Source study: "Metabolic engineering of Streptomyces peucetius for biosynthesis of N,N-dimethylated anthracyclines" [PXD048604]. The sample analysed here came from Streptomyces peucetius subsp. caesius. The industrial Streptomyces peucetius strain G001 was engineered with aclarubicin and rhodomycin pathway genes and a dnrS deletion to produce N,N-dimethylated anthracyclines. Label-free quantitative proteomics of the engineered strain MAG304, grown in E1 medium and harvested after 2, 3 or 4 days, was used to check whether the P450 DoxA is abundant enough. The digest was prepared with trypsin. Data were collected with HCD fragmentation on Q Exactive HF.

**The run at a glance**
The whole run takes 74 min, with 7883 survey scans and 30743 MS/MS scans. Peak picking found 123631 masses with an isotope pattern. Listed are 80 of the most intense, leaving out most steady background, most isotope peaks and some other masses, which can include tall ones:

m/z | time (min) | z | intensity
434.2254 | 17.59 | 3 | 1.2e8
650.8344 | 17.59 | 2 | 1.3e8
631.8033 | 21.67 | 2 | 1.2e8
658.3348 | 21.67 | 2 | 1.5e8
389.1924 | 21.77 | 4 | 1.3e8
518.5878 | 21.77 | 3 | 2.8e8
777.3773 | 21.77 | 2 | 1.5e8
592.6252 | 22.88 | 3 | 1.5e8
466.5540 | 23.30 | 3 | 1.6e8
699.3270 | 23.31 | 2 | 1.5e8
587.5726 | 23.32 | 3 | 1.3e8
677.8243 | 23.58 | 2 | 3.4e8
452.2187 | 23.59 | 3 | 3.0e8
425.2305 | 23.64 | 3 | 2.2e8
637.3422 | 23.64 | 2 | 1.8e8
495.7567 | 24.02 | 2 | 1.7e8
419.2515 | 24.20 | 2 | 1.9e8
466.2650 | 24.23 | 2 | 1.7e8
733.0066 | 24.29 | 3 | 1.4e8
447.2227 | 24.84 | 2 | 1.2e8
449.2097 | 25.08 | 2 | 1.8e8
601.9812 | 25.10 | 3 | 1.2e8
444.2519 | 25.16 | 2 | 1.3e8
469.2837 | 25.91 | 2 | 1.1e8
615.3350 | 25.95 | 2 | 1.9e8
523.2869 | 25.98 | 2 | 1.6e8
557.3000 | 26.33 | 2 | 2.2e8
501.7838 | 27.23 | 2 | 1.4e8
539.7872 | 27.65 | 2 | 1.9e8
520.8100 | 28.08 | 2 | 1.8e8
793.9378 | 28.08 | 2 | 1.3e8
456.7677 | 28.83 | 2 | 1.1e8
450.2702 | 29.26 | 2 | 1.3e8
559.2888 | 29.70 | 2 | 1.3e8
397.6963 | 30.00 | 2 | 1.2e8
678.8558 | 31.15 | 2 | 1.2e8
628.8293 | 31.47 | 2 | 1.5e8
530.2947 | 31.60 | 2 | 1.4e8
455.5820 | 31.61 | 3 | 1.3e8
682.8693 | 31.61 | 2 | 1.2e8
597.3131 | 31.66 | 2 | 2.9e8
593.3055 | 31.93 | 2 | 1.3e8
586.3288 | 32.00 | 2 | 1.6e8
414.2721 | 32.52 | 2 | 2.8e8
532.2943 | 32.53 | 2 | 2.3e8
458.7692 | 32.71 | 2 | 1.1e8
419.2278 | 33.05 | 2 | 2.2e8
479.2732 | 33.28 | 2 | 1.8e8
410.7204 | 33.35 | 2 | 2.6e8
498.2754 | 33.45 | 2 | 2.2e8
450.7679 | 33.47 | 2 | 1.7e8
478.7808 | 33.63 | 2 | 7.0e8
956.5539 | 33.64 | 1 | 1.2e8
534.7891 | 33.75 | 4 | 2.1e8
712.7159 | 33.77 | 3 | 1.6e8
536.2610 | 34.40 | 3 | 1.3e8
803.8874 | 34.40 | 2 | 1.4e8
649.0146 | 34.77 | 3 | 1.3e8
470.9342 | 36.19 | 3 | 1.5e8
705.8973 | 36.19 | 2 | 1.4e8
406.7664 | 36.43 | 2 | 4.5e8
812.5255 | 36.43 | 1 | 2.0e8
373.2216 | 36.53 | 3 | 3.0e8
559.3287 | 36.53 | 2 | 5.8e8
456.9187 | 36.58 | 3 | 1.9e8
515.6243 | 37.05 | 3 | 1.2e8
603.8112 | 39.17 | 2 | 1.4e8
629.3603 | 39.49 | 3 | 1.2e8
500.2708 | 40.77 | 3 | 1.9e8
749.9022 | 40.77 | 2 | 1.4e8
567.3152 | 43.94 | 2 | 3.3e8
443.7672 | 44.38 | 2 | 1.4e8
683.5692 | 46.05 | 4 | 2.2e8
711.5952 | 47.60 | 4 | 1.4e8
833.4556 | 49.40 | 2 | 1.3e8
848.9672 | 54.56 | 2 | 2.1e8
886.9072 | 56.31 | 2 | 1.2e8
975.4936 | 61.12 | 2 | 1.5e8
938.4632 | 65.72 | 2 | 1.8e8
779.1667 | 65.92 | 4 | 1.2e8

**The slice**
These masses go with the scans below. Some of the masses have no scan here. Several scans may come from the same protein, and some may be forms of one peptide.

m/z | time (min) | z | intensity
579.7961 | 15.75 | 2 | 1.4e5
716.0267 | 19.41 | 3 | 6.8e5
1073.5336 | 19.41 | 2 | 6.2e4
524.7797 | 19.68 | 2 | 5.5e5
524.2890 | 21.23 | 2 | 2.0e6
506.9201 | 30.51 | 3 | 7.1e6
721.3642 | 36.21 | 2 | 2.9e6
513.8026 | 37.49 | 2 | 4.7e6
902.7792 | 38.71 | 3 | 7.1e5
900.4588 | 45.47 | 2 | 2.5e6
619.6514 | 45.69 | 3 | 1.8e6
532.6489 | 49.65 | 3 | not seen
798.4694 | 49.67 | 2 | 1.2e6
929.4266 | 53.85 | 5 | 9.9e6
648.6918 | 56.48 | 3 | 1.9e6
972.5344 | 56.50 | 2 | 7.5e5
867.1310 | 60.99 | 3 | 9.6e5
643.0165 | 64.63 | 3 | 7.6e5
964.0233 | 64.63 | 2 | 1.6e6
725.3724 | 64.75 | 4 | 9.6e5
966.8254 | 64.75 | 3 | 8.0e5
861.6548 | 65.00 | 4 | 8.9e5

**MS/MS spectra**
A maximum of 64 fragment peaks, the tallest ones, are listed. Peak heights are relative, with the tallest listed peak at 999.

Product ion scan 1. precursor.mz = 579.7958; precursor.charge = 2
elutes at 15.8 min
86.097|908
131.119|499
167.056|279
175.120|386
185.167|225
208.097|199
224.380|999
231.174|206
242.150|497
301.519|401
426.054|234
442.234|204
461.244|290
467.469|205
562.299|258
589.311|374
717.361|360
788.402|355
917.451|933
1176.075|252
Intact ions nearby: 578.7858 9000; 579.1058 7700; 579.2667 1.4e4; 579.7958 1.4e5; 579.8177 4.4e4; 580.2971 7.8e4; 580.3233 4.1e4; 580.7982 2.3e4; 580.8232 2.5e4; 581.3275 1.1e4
Explained peaks:
175.120  y1 +R
461.244  y4 +AQS
589.311  y5 +Q
717.361  y6 +Q
788.402  y7 +A
917.451  y8 +E
242.150  b2 +LQ
442.234  b4 +EA
86.097  Imm-L/I
Putative IDs:
1. LQEAQQAQSR - secure, 99%

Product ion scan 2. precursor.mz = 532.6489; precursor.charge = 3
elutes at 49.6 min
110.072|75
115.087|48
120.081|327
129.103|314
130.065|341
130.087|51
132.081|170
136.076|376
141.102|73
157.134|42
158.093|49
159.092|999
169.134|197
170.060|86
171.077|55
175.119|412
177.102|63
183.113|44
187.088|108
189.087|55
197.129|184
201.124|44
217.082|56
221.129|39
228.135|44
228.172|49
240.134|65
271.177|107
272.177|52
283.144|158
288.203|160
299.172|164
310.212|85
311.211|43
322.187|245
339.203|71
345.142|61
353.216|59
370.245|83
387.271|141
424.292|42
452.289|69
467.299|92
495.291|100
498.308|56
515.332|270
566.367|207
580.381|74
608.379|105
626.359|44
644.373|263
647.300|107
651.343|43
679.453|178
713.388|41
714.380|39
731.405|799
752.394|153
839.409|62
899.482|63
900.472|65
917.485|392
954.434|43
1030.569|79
Explained peaks:
175.119  y1 +R
288.203  y2 +L
387.271  y3 +V
515.332  y4 +Q
644.373  y5 +E
731.405  y6 +S
917.485  y7 +W
1030.569  y8 +L
228.172  b2 +VK
370.245  b4 +AA
467.299  b5 +P
566.367  b6 +V
679.453  b7 +L
158.093  y1-NH3
271.177  y2-NH3
498.308  y4-NH3
626.359  y5-H2O
713.388  y6-H2O
714.380  y6-NH3
899.482  y7-H2O
141.102  b3-H2O^2
353.216  b4-NH3
169.134  internal PV-CO
189.087  internal SE-CO
197.129  internal PV
217.082  internal SE
228.135  internal QV
240.134  internal AAP
310.212  internal PVL
339.203  internal AAPV
345.142  internal SEQ
159.092  Imm-W
Putative IDs:
1. VKAAPVLWSEQVLR - secure, 98%

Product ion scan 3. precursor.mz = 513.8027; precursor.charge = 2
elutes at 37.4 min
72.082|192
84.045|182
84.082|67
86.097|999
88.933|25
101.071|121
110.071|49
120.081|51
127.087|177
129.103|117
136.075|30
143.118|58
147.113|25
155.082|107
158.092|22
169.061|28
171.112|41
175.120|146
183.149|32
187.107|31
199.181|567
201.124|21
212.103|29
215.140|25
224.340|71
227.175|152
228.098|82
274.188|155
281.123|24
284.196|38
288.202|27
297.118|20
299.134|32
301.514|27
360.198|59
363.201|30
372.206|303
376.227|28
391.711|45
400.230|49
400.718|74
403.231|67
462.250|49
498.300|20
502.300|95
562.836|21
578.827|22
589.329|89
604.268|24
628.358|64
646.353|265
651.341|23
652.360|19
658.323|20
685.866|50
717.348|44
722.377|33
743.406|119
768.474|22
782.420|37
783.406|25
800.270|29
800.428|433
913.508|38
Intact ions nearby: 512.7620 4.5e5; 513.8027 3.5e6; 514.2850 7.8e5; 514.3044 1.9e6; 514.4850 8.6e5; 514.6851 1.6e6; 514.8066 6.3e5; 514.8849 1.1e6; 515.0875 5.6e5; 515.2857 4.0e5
Explained peaks:
175.120  y1 +R
274.188  y2 +V
403.231  y3 +E
502.300  y4 +V
589.329  y5 +S
646.353  y6 +G
743.406  y7 +P
372.206  y7^2
800.428  y8 +G
400.718  y8^2
913.508  y9 +L
227.175  b2 +LL
284.196  b3 +G
158.092  y1-NH3
363.201  y7-H2O^2
782.420  y8-H2O
783.406  y8-NH3
391.711  y8-H2O^2
199.181  a2
127.087  internal GP-CO
143.118  internal LG-CO
155.082  internal GP
171.112  internal LG
187.107  internal SV
212.103  internal GPG
299.134  internal GPGS
72.082  Imm-V
84.045  Imm-E-H2O
86.097  Imm-L/I
Putative IDs:
1. LLGPGSVEVR - secure, 99%

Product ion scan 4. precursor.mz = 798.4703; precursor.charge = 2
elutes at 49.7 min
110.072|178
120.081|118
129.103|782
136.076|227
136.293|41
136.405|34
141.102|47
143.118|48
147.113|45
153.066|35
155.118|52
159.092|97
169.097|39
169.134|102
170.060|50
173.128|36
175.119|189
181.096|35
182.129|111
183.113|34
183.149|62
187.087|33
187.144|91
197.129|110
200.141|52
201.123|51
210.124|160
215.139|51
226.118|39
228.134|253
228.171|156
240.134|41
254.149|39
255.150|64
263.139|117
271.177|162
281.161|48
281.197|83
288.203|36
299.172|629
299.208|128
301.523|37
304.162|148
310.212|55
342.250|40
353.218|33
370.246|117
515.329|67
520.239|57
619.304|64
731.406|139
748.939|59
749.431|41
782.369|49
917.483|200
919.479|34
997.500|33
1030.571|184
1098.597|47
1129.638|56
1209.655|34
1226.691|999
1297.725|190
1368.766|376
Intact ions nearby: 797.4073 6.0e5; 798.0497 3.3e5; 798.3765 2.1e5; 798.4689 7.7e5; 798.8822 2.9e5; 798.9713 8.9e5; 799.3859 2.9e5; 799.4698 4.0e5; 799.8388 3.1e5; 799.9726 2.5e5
Same neutral mass as scan 2, in a different charge state and at about the same time. Shared peaks include that scan's b2, b4, y1, y2, y4, y6, y7 and y8.
Explained peaks:
175.119  y1 +R
288.203  y2 +L
515.329  y4 +QV
731.406  y6 +SE
917.483  y7 +W
1030.571  y8 +L
1129.638  y9 +V
1226.691  y10 +P
1297.725  y11 +A
1368.766  y12 +A
748.939  y13^2 +K
228.171  b2 +VK
299.208  b3 +A
370.246  b4 +A
1209.655  b11
271.177  y2-NH3
281.197  b3-H2O
353.218  b4-NH3
342.250  a4
141.102  internal AP-CO
169.097  internal AP
169.134  internal PV-CO
197.129  internal PV
200.141  internal KA
228.134  internal QV
240.134  internal AAP
310.212  internal PVL
159.092  Imm-W
Putative IDs:
1. VKAAPVLWSEQVLR - secure, 99%

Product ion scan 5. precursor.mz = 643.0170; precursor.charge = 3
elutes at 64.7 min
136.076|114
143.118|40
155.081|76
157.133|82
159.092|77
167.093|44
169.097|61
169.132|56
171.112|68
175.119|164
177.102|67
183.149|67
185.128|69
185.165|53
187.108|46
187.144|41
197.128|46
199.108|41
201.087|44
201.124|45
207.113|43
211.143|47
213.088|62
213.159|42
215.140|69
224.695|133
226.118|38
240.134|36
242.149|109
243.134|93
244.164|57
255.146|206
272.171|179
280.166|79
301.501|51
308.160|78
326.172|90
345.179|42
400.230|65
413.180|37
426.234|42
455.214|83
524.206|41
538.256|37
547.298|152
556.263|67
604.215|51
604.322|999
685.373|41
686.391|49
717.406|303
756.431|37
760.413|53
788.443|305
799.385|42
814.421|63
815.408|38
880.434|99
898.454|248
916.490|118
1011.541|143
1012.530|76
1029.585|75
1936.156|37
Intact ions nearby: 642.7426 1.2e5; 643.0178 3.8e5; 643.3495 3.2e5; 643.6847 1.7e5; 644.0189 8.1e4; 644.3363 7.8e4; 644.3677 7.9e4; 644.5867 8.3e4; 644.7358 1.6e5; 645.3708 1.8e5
Explained peaks:
175.119  y1 +R
272.171  y2 +P
400.230  y3 +Q
547.298  y4 +F
604.322  y5 +G
717.406  y6 +I
788.443  y7 +A
1029.585  y9 +LQ
686.391  y12^2 +DKV
213.088  b2 +(pyro)-QT
326.172  b3 +L
455.214  b4 +E
556.263  b5 +T
799.385  b7 +DK
898.454  b8 +V
1011.541  b9 +L
255.146  y2-NH3
308.160  b3-H2O
538.256  b5-H2O
143.118  internal IG-CO
157.133  internal AI-CO
171.112  internal IG
185.128  internal AI
185.165  internal VL-CO
187.144  internal TL-CO
197.128  internal TL-H2O
213.159  internal VL
215.140  internal TL
226.118  internal QP
242.149  internal LQ
243.134  internal LE
345.179  internal TDK
Putative IDs:
1. (pyro)-QTLETDKVLQAIGFQPR - secure, 99%

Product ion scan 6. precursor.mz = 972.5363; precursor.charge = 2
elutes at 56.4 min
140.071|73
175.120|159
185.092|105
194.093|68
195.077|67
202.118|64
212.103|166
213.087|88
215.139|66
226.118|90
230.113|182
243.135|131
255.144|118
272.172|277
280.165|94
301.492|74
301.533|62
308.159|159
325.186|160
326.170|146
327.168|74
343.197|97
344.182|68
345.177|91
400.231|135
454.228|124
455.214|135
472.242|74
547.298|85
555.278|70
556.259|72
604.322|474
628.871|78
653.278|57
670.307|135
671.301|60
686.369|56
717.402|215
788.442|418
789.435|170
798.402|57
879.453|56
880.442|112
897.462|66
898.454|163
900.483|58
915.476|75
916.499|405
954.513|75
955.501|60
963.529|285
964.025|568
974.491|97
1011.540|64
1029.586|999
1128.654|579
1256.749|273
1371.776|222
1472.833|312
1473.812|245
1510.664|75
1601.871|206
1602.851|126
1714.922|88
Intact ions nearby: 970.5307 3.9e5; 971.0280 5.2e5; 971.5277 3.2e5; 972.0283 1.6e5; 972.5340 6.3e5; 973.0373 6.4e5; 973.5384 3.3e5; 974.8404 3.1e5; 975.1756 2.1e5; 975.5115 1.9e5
Relative to scan 5, the neutral mass is about 17.03 Da heavier. The peaks in common include that scan's y1, y2, y3, y4, y5, y6, y7 and y9. Moved by the same mass: that scan's b2 to 230.113, b3 to 343.197, b4 to 472.242, b8 to 915.476.
Explained peaks:
175.120  y1 +R
272.172  y2 +P
400.231  y3 +Q
547.298  y4 +F
604.322  y5 +G
717.402  y6 +I
788.442  y7 +A
916.499  y8 +Q
1029.586  y9 +L
1128.654  y10 +V
1256.749  y11 +K
628.871  y11^2
1371.776  y12 +D
1472.833  y13 +T
1601.871  y14 +E
230.113  b2 +QT
343.197  b3 +L
472.242  b4 +E
915.476  b8
255.144  y2-NH3
212.103  b2-H2O
213.087  b2-NH3
325.186  b3-H2O
326.170  b3-NH3
454.228  b4-H2O
455.214  b4-NH3
555.278  b5-H2O
556.259  b5-NH3
670.307  b6-H2O
798.402  b7-H2O
897.462  b8-H2O
898.454  b8-NH3
1011.540  b9-NH3
202.118  a2
963.529  precursor-H2O^2
964.025  precursor-NH3^2
215.139  internal TL
226.118  internal QP
243.135  internal LE
327.168  internal TDK-H2O
344.182  internal TLE
345.177  internal TDK
Putative IDs:
1. QTLETDKVLQAIGFQPR - secure, 99%

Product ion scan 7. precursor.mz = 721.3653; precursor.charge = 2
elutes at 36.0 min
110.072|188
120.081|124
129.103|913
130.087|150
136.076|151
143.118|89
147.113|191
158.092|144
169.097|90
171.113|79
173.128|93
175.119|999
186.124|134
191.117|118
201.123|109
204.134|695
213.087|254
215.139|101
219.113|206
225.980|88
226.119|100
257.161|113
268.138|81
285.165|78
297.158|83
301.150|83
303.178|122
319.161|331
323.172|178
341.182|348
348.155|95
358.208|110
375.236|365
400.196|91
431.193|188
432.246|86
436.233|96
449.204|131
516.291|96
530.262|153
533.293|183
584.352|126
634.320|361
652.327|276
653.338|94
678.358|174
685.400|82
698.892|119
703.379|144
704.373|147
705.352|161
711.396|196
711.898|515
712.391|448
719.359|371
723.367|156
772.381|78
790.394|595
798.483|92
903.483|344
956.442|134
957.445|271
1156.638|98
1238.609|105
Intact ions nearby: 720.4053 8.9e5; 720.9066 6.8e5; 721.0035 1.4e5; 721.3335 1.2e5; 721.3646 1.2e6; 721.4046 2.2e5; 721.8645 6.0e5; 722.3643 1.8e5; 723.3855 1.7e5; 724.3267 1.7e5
Explained peaks:
147.113  y1 +K
204.134  y2 +G
319.161  y3 +D
432.246  y4 +L
533.293  y5 +T
719.359  y7 +GE
790.394  y8 +A
903.483  y9 +L
516.291  y10^2 +K
652.327  b6
723.367  b7 +A
129.103  y1-H2O
130.087  y1-NH3
186.124  y2-H2O
301.150  y3-H2O
772.381  y8-H2O
634.320  b6-H2O
705.352  b7-H2O
341.182  internal PDK
Putative IDs:
1. (pyro)-QSPDKLAGETLDGK - secure, 99%

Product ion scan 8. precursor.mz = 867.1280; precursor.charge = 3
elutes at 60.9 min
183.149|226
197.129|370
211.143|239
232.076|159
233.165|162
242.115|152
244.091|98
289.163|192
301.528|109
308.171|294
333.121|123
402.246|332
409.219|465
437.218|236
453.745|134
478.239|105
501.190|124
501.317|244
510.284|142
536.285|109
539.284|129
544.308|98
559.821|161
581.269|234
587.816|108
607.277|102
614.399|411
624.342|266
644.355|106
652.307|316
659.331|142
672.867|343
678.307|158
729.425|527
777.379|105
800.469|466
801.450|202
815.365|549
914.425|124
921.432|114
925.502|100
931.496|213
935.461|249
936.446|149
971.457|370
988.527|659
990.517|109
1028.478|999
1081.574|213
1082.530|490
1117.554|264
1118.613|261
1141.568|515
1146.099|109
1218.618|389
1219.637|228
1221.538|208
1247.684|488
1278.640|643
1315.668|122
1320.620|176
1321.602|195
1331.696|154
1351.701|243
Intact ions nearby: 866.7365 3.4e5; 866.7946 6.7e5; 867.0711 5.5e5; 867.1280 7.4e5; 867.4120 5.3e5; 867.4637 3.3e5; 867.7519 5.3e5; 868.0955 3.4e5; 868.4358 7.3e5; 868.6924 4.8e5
Explained peaks:
409.219  y3 +AYR
581.269  y5 +GD
652.307  y6 +A
815.365  y7 +Y
914.425  y8 +V
971.457  y9 +G
1028.478  y10 +G
1141.568  y11 +L
1351.701  y13 +PL
1081.574  y20^2
1146.099  y21^2 +E
308.171  b3 +LGH
437.218  b4 +E
536.285  b5 +V
453.745  b8^2 +VDR
510.284  b9^2 +L
1118.613  b10 +V
559.821  b10^2
1247.684  b11 +E
624.342  b11^2
672.867  b12^2 +P
183.149  internal PL-CO
211.143  internal PL
244.091  internal AGD
Putative IDs:
1. LGHEVVDRLVEPLLGGVYAGDAYR isolated at M+1 - secure, 99%

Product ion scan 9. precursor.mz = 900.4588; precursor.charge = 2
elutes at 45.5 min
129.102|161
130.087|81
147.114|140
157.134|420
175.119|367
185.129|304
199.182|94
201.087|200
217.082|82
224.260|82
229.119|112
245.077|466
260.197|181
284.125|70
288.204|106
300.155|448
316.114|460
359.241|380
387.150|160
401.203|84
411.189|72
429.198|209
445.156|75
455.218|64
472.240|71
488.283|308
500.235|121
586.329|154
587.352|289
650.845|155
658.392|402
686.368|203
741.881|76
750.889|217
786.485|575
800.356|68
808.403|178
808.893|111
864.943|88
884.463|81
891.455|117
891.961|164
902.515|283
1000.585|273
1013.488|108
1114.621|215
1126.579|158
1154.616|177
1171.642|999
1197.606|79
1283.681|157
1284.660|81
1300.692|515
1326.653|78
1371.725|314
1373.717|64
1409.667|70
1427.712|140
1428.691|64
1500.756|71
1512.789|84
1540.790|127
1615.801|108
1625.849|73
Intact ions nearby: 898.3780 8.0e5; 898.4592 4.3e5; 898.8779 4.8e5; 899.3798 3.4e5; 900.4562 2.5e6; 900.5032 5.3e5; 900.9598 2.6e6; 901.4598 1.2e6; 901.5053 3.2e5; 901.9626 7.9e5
Explained peaks:
175.119  y1 +R
288.204  y2 +L
359.241  y3 +A
488.283  y4 +E
587.352  y5 +V
658.392  y6 +A
786.485  y7 +K
1000.585  y9 +VD
1114.621  y10 +N
1171.642  y11 +G
586.329  y11^2
1300.692  y12 +E
650.845  y12^2
1371.725  y13 +A
686.368  y13^2
1500.756  y14 +E
750.889  y14^2
1615.801  y15 +D
808.403  y15^2
864.943  y16^2 +L
185.129  b2 +AL
300.155  b3 +D
429.198  b4 +E
500.235  b5 +A
800.356  b8 +EGN
1154.616  y11-NH3
1283.681  y12-NH3
741.881  y14-H2O^2
411.189  b4-H2O
157.134  a2
401.203  a4
472.240  a5
891.455  precursor-H2O^2
891.961  precursor-NH3^2
201.087  internal EA
217.082  internal DE-CO
229.119  internal LD
245.077  internal DE
316.114  internal DEA
387.150  internal EAEG
445.156  internal DEAE
Putative IDs:
1. ALDEAEGNVDKAVEALR - secure, 99%

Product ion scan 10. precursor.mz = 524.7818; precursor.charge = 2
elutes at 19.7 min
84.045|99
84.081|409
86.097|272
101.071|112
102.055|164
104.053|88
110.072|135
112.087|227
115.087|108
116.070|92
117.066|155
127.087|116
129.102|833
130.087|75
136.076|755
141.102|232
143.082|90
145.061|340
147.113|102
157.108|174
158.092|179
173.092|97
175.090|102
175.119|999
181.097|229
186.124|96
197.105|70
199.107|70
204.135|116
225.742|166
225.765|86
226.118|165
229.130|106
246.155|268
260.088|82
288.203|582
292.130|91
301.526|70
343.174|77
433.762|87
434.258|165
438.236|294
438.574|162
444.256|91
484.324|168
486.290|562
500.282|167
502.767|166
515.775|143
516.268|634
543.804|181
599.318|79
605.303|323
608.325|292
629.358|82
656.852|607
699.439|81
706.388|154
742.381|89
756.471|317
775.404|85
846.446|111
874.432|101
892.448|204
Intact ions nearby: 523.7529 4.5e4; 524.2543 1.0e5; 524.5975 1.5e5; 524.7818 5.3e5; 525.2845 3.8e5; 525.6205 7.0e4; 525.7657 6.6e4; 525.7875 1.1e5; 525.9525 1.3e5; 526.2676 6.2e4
Explained peaks:
175.119  y1 +R
246.155  y2 +A
444.256  y4 +PT
706.388  y6 +VY
892.448  y8 +GE
343.174  b3 +RGE
605.303  b5 +VY
874.432  b8 +PTA
157.108  y1-H2O
158.092  y1-NH3
229.130  y2-NH3
197.105  b2-NH3
846.446  a8
515.775  precursor-H2O^2
516.268  precursor-NH3^2
84.045  Imm-E-H2O
102.055  Imm-E
112.087  Imm-R-NH3
136.076  Imm-Y
Putative IDs:
1. RGEVYPTAR - secure, 99%

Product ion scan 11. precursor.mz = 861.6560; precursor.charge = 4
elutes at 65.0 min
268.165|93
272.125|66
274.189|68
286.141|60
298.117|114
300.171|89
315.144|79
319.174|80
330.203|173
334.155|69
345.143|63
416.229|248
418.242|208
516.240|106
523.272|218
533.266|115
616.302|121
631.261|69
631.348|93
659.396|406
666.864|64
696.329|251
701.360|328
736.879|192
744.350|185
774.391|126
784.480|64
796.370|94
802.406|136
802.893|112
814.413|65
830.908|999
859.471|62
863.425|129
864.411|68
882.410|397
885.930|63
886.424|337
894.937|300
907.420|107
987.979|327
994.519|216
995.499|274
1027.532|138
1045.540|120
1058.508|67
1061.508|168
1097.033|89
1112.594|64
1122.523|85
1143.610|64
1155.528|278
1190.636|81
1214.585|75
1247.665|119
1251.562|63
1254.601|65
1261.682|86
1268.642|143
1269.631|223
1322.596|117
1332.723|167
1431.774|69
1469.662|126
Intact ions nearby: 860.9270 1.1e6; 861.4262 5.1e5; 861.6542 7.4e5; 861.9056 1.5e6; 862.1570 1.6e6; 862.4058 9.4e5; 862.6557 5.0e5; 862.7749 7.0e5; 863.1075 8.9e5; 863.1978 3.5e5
Explained peaks:
659.396  y5
330.203  y5^2
416.229  y7^2 +GD
1045.540  y9 +VD
523.272  y9^2
616.302  y11^2 +AD
701.360  y13^2 +GI
736.879  y14^2 +A
802.406  y15^2 +M
830.908  y16^2 +G
894.937  y17^2 +Q
987.979  y18^2 +W
1061.508  y19^2 +F
1097.033  y20^2 +A
516.240  b5
631.261  b6 +D
744.350  b7 +L
907.420  b8 +Y
1122.523  b11 +SGA
1251.562  b12 +E
1322.596  b13 +A
1469.662  b14 +F
814.413  y7-NH3
1027.532  y9-H2O
1214.585  y11-NH3
885.930  y17-H2O^2
886.424  y17-NH3^2
272.125  internal AEA
286.141  internal ADV
315.144  internal WQ
334.155  internal FW
345.143  internal SGAE
Putative IDs:
1. SDKGQDLYSGAEAFWQGMAGIADVDGDQRVTR - secure, 99%

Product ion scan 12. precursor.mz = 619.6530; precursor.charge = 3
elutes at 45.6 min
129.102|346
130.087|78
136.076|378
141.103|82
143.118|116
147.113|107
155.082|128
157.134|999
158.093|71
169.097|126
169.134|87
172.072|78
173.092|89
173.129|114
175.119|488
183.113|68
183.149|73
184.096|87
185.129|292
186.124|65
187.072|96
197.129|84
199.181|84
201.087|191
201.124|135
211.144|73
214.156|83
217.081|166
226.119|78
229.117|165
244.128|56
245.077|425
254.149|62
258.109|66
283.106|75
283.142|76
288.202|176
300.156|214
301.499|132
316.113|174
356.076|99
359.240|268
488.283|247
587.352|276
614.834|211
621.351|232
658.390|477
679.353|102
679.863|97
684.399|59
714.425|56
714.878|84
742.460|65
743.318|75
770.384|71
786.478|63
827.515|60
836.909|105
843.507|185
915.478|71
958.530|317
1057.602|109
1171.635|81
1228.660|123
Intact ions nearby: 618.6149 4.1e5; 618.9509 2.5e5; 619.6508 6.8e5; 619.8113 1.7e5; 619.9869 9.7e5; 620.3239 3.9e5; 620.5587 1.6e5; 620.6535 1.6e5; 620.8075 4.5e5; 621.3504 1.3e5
Relative to scan 9, this peptide measures about 57.03 Da heavier. Shared peaks include scan 9's b2, b3, y1, y2, y3, y4, y5 and y6. Moved by the same mass, divided by the ion's charge: scan 9's y7 to 843.507, y9 to 1057.602, y10 to 1171.635, y11 to 1228.660, y11^2 to 614.834.
Explained peaks:
175.119  y1 +R
288.202  y2 +L
359.240  y3 +A
488.283  y4 +E
587.352  y5 +V
658.390  y6 +A
843.507  y7 +K(cam)
958.530  y8 +D
1057.602  y9 +V
1171.635  y10 +N
1228.660  y11 +G
614.834  y11^2
679.353  y12^2 +E
714.878  y13^2 +A
836.909  y15^2 +DE
185.129  b2 +AL
300.156  b3 +D
158.093  y1-NH3
770.384  y14-H2O^2
157.134  a2
172.072  internal GN
173.092  internal EA-CO
187.072  internal EG
201.087  internal EA
201.124  internal LD-CO
217.081  internal DE-CO
229.117  internal LD
245.077  internal DE
258.109  internal AEG
316.113  internal DEA
Putative IDs:
1. ALDEAEGNVDK(cam)AVEALR - favoured, 70%

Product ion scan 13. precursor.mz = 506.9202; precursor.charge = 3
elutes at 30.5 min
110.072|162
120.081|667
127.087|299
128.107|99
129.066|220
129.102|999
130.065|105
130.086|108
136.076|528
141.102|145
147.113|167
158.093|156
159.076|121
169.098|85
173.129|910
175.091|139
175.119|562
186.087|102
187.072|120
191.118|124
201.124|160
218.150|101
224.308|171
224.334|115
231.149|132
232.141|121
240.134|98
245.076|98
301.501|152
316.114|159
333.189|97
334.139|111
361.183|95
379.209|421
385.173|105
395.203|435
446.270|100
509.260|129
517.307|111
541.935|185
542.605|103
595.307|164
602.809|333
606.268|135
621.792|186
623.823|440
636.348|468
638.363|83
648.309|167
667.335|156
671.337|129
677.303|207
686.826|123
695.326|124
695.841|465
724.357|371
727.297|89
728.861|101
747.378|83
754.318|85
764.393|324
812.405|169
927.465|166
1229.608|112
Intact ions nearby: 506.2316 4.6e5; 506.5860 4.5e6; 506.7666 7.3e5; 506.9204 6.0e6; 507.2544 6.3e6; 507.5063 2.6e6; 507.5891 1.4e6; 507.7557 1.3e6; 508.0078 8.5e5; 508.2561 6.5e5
Explained peaks:
175.119  y1 +R
333.189  y3 +SA
446.270  y4 +L
517.307  y5 +A
595.307  y11^2
623.823  y12^2 +G
667.335  y13^2 +S
695.841  y14^2 +G
724.357  y15^2 +G
129.066  b2 +AG
186.087  b3 +G
1229.608  y12-NH3
158.093  a3
Putative IDs:
1. AGGSGGGREWSALSAR - secure, 99%

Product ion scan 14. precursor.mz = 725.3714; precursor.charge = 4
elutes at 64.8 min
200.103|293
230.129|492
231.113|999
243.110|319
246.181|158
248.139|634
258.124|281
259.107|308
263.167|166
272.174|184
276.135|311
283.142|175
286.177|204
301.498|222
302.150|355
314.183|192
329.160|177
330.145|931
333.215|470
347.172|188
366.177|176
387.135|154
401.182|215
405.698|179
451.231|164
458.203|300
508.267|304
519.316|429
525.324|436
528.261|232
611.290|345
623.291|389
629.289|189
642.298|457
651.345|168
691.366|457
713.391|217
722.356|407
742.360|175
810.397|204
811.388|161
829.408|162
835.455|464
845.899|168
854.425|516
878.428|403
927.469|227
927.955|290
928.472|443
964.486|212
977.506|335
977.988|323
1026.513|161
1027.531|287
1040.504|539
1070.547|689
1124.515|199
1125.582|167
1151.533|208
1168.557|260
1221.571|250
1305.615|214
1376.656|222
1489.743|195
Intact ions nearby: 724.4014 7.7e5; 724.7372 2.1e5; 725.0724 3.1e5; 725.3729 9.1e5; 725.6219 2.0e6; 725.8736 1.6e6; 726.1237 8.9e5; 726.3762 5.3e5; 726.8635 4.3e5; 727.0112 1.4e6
Explained peaks:
246.181  y2 +VK
333.215  y3 +S
519.316  y5 +SV
691.366  y7 +GD
854.425  y8 +Y
1040.504  y9 +W
1168.557  y10 +Q
1305.615  y11 +H
1376.656  y12 +A
1489.743  y13 +L
878.428  y15^2 +HE
927.955  y16^2 +V
977.506  y17^2 +V
1070.547  y19^2 +SV
276.135  b2 +QF
347.172  b3 +A
1151.533  y10-NH3
258.124  b2-H2O
259.107  b2-NH3
329.160  b3-H2O
330.145  b3-NH3
401.182  b4-NH3
458.203  b5-NH3
528.261  b6-H2O
642.298  b7-H2O
742.360  b8-NH3
927.469  b10-H2O
1027.531  b11-NH3
248.139  a2
200.103  internal AAG
243.110  internal GAN
286.177  internal VSV
366.177  internal VHE
451.231  internal HELA
Putative IDs:
1. QFAAGANVSVVVHELAHQWYGDSVSVK - secure, 99%

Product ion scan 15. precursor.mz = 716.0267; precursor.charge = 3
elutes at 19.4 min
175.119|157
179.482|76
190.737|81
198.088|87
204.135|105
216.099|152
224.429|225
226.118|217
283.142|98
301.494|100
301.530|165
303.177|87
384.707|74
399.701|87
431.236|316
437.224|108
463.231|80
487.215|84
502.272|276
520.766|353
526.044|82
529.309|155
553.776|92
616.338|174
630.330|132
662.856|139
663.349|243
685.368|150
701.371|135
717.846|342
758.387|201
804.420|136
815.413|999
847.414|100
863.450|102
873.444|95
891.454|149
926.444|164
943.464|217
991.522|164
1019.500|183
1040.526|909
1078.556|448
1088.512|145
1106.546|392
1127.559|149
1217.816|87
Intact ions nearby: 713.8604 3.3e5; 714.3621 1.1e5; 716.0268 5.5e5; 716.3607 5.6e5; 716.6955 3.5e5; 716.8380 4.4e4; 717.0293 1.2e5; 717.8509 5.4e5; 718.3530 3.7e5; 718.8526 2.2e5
Explained peaks:
175.119  y1 +R
303.177  y3 +GA
431.236  y5 +GA
502.272  y6 +A
630.330  y7 +Q
701.371  y8 +A
758.387  y9 +G
815.413  y10 +G
943.464  y11 +Q
1040.526  y12 +P
520.766  y12^2
1127.559  y13 +S
529.309  b5
616.338  b6 +S
804.420  b8 +ST
891.454  b9 +S
1019.500  b10 +Q
1106.546  b11 +S
553.776  b11^2
399.701  y10-NH3^2
926.444  y11-NH3
685.368  b7-H2O
873.444  b9-H2O
437.224  b9-H2O^2
991.522  a10
1078.556  a11
198.088  internal SQ-H2O
216.099  internal SQ
226.118  internal PQ
283.142  internal PQG
Putative IDs:
1. SRTLASSTSQSPQGGAQAGAGAR - secure, 99%

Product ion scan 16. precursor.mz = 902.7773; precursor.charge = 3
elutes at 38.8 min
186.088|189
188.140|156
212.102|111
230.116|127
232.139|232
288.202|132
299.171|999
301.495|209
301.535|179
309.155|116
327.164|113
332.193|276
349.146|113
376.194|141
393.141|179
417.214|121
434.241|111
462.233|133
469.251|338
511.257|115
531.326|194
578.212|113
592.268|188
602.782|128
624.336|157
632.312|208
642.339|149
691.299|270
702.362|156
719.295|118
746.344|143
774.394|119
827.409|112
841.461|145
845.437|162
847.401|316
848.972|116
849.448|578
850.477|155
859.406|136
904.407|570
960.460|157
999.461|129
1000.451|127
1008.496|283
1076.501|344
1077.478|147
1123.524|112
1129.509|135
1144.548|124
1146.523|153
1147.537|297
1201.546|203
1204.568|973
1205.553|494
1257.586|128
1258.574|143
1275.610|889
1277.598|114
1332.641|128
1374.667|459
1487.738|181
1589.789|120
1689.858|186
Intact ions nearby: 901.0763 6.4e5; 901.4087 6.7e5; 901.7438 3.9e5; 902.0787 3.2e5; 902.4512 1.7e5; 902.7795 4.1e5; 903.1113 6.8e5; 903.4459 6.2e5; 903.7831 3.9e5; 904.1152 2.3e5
Explained peaks:
332.193  y3 +GQK
469.251  y4 +H
632.312  y5 +Y
746.344  y6 +N
847.401  y7 +T
1076.501  y9 +TQ
1147.537  y10 +A
1204.568  y11 +G
602.782  y11^2
1275.610  y12 +A
1374.667  y13 +V
1487.738  y14 +L
1689.858  y16 +TT
845.437  y16^2
1008.496  y20^2
299.171  b3 +LGQ
462.233  b4 +Y
691.299  b7 +GGD
859.406  b9 +PA
1332.641  b14
1257.586  y12-H2O
1258.574  y12-NH3
999.461  b11-H2O
1000.451  b11-NH3
1201.546  b13-H2O
434.241  a4
186.088  internal GQ
327.164  internal PAGT
349.146  internal GQY
393.141  internal YGGD
Putative IDs:
1. LGQYGGDPAGTTTLVAGATQTNYHGQK - secure, 99%

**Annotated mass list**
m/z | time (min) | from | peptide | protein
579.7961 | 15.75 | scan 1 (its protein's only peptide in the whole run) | LQEAQQAQSR | eccB (rests on one peptide)
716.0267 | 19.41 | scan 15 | SRTLASSTSQSPQGGAQAGAGAR | -
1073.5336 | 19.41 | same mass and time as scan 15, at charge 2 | SRTLASSTSQSPQGGAQAGAGAR | -
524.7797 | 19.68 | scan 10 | RGEVYPTAR | -
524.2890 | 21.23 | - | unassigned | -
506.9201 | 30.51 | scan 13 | AGGSGGGREWSALSAR | -
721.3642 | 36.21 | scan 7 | (pyro)-QSPDKLAGETLDGK | -
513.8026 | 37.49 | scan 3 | LLGPGSVEVR | -
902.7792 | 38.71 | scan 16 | LGQYGGDPAGTTTLVAGATQTNYHGQK | -
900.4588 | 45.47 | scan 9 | ALDEAEGNVDKAVEALR | -
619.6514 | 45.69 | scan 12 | ALDEAEGNVDK(cam)AVEALR (uncertain) | -
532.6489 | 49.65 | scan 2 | VKAAPVLWSEQVLR | -
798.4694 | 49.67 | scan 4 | VKAAPVLWSEQVLR | -
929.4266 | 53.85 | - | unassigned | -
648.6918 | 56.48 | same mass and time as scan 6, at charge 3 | QTLETDKVLQAIGFQPR | -
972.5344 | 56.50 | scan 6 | QTLETDKVLQAIGFQPR | -
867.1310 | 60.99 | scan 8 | LGHEVVDRLVEPLLGGVYAGDAYR isolated at M+1 | -
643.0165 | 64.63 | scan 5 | (pyro)-QTLETDKVLQAIGFQPR | -
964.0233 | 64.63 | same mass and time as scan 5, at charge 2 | (pyro)-QTLETDKVLQAIGFQPR | -
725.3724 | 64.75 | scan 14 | QFAAGANVSVVVHELAHQWYGDSVSVK | -
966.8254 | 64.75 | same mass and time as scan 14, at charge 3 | QFAAGANVSVVVHELAHQWYGDSVSVK | -
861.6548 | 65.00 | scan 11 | SDKGQDLYSGAEAFWQGMAGIADVDGDQRVTR | -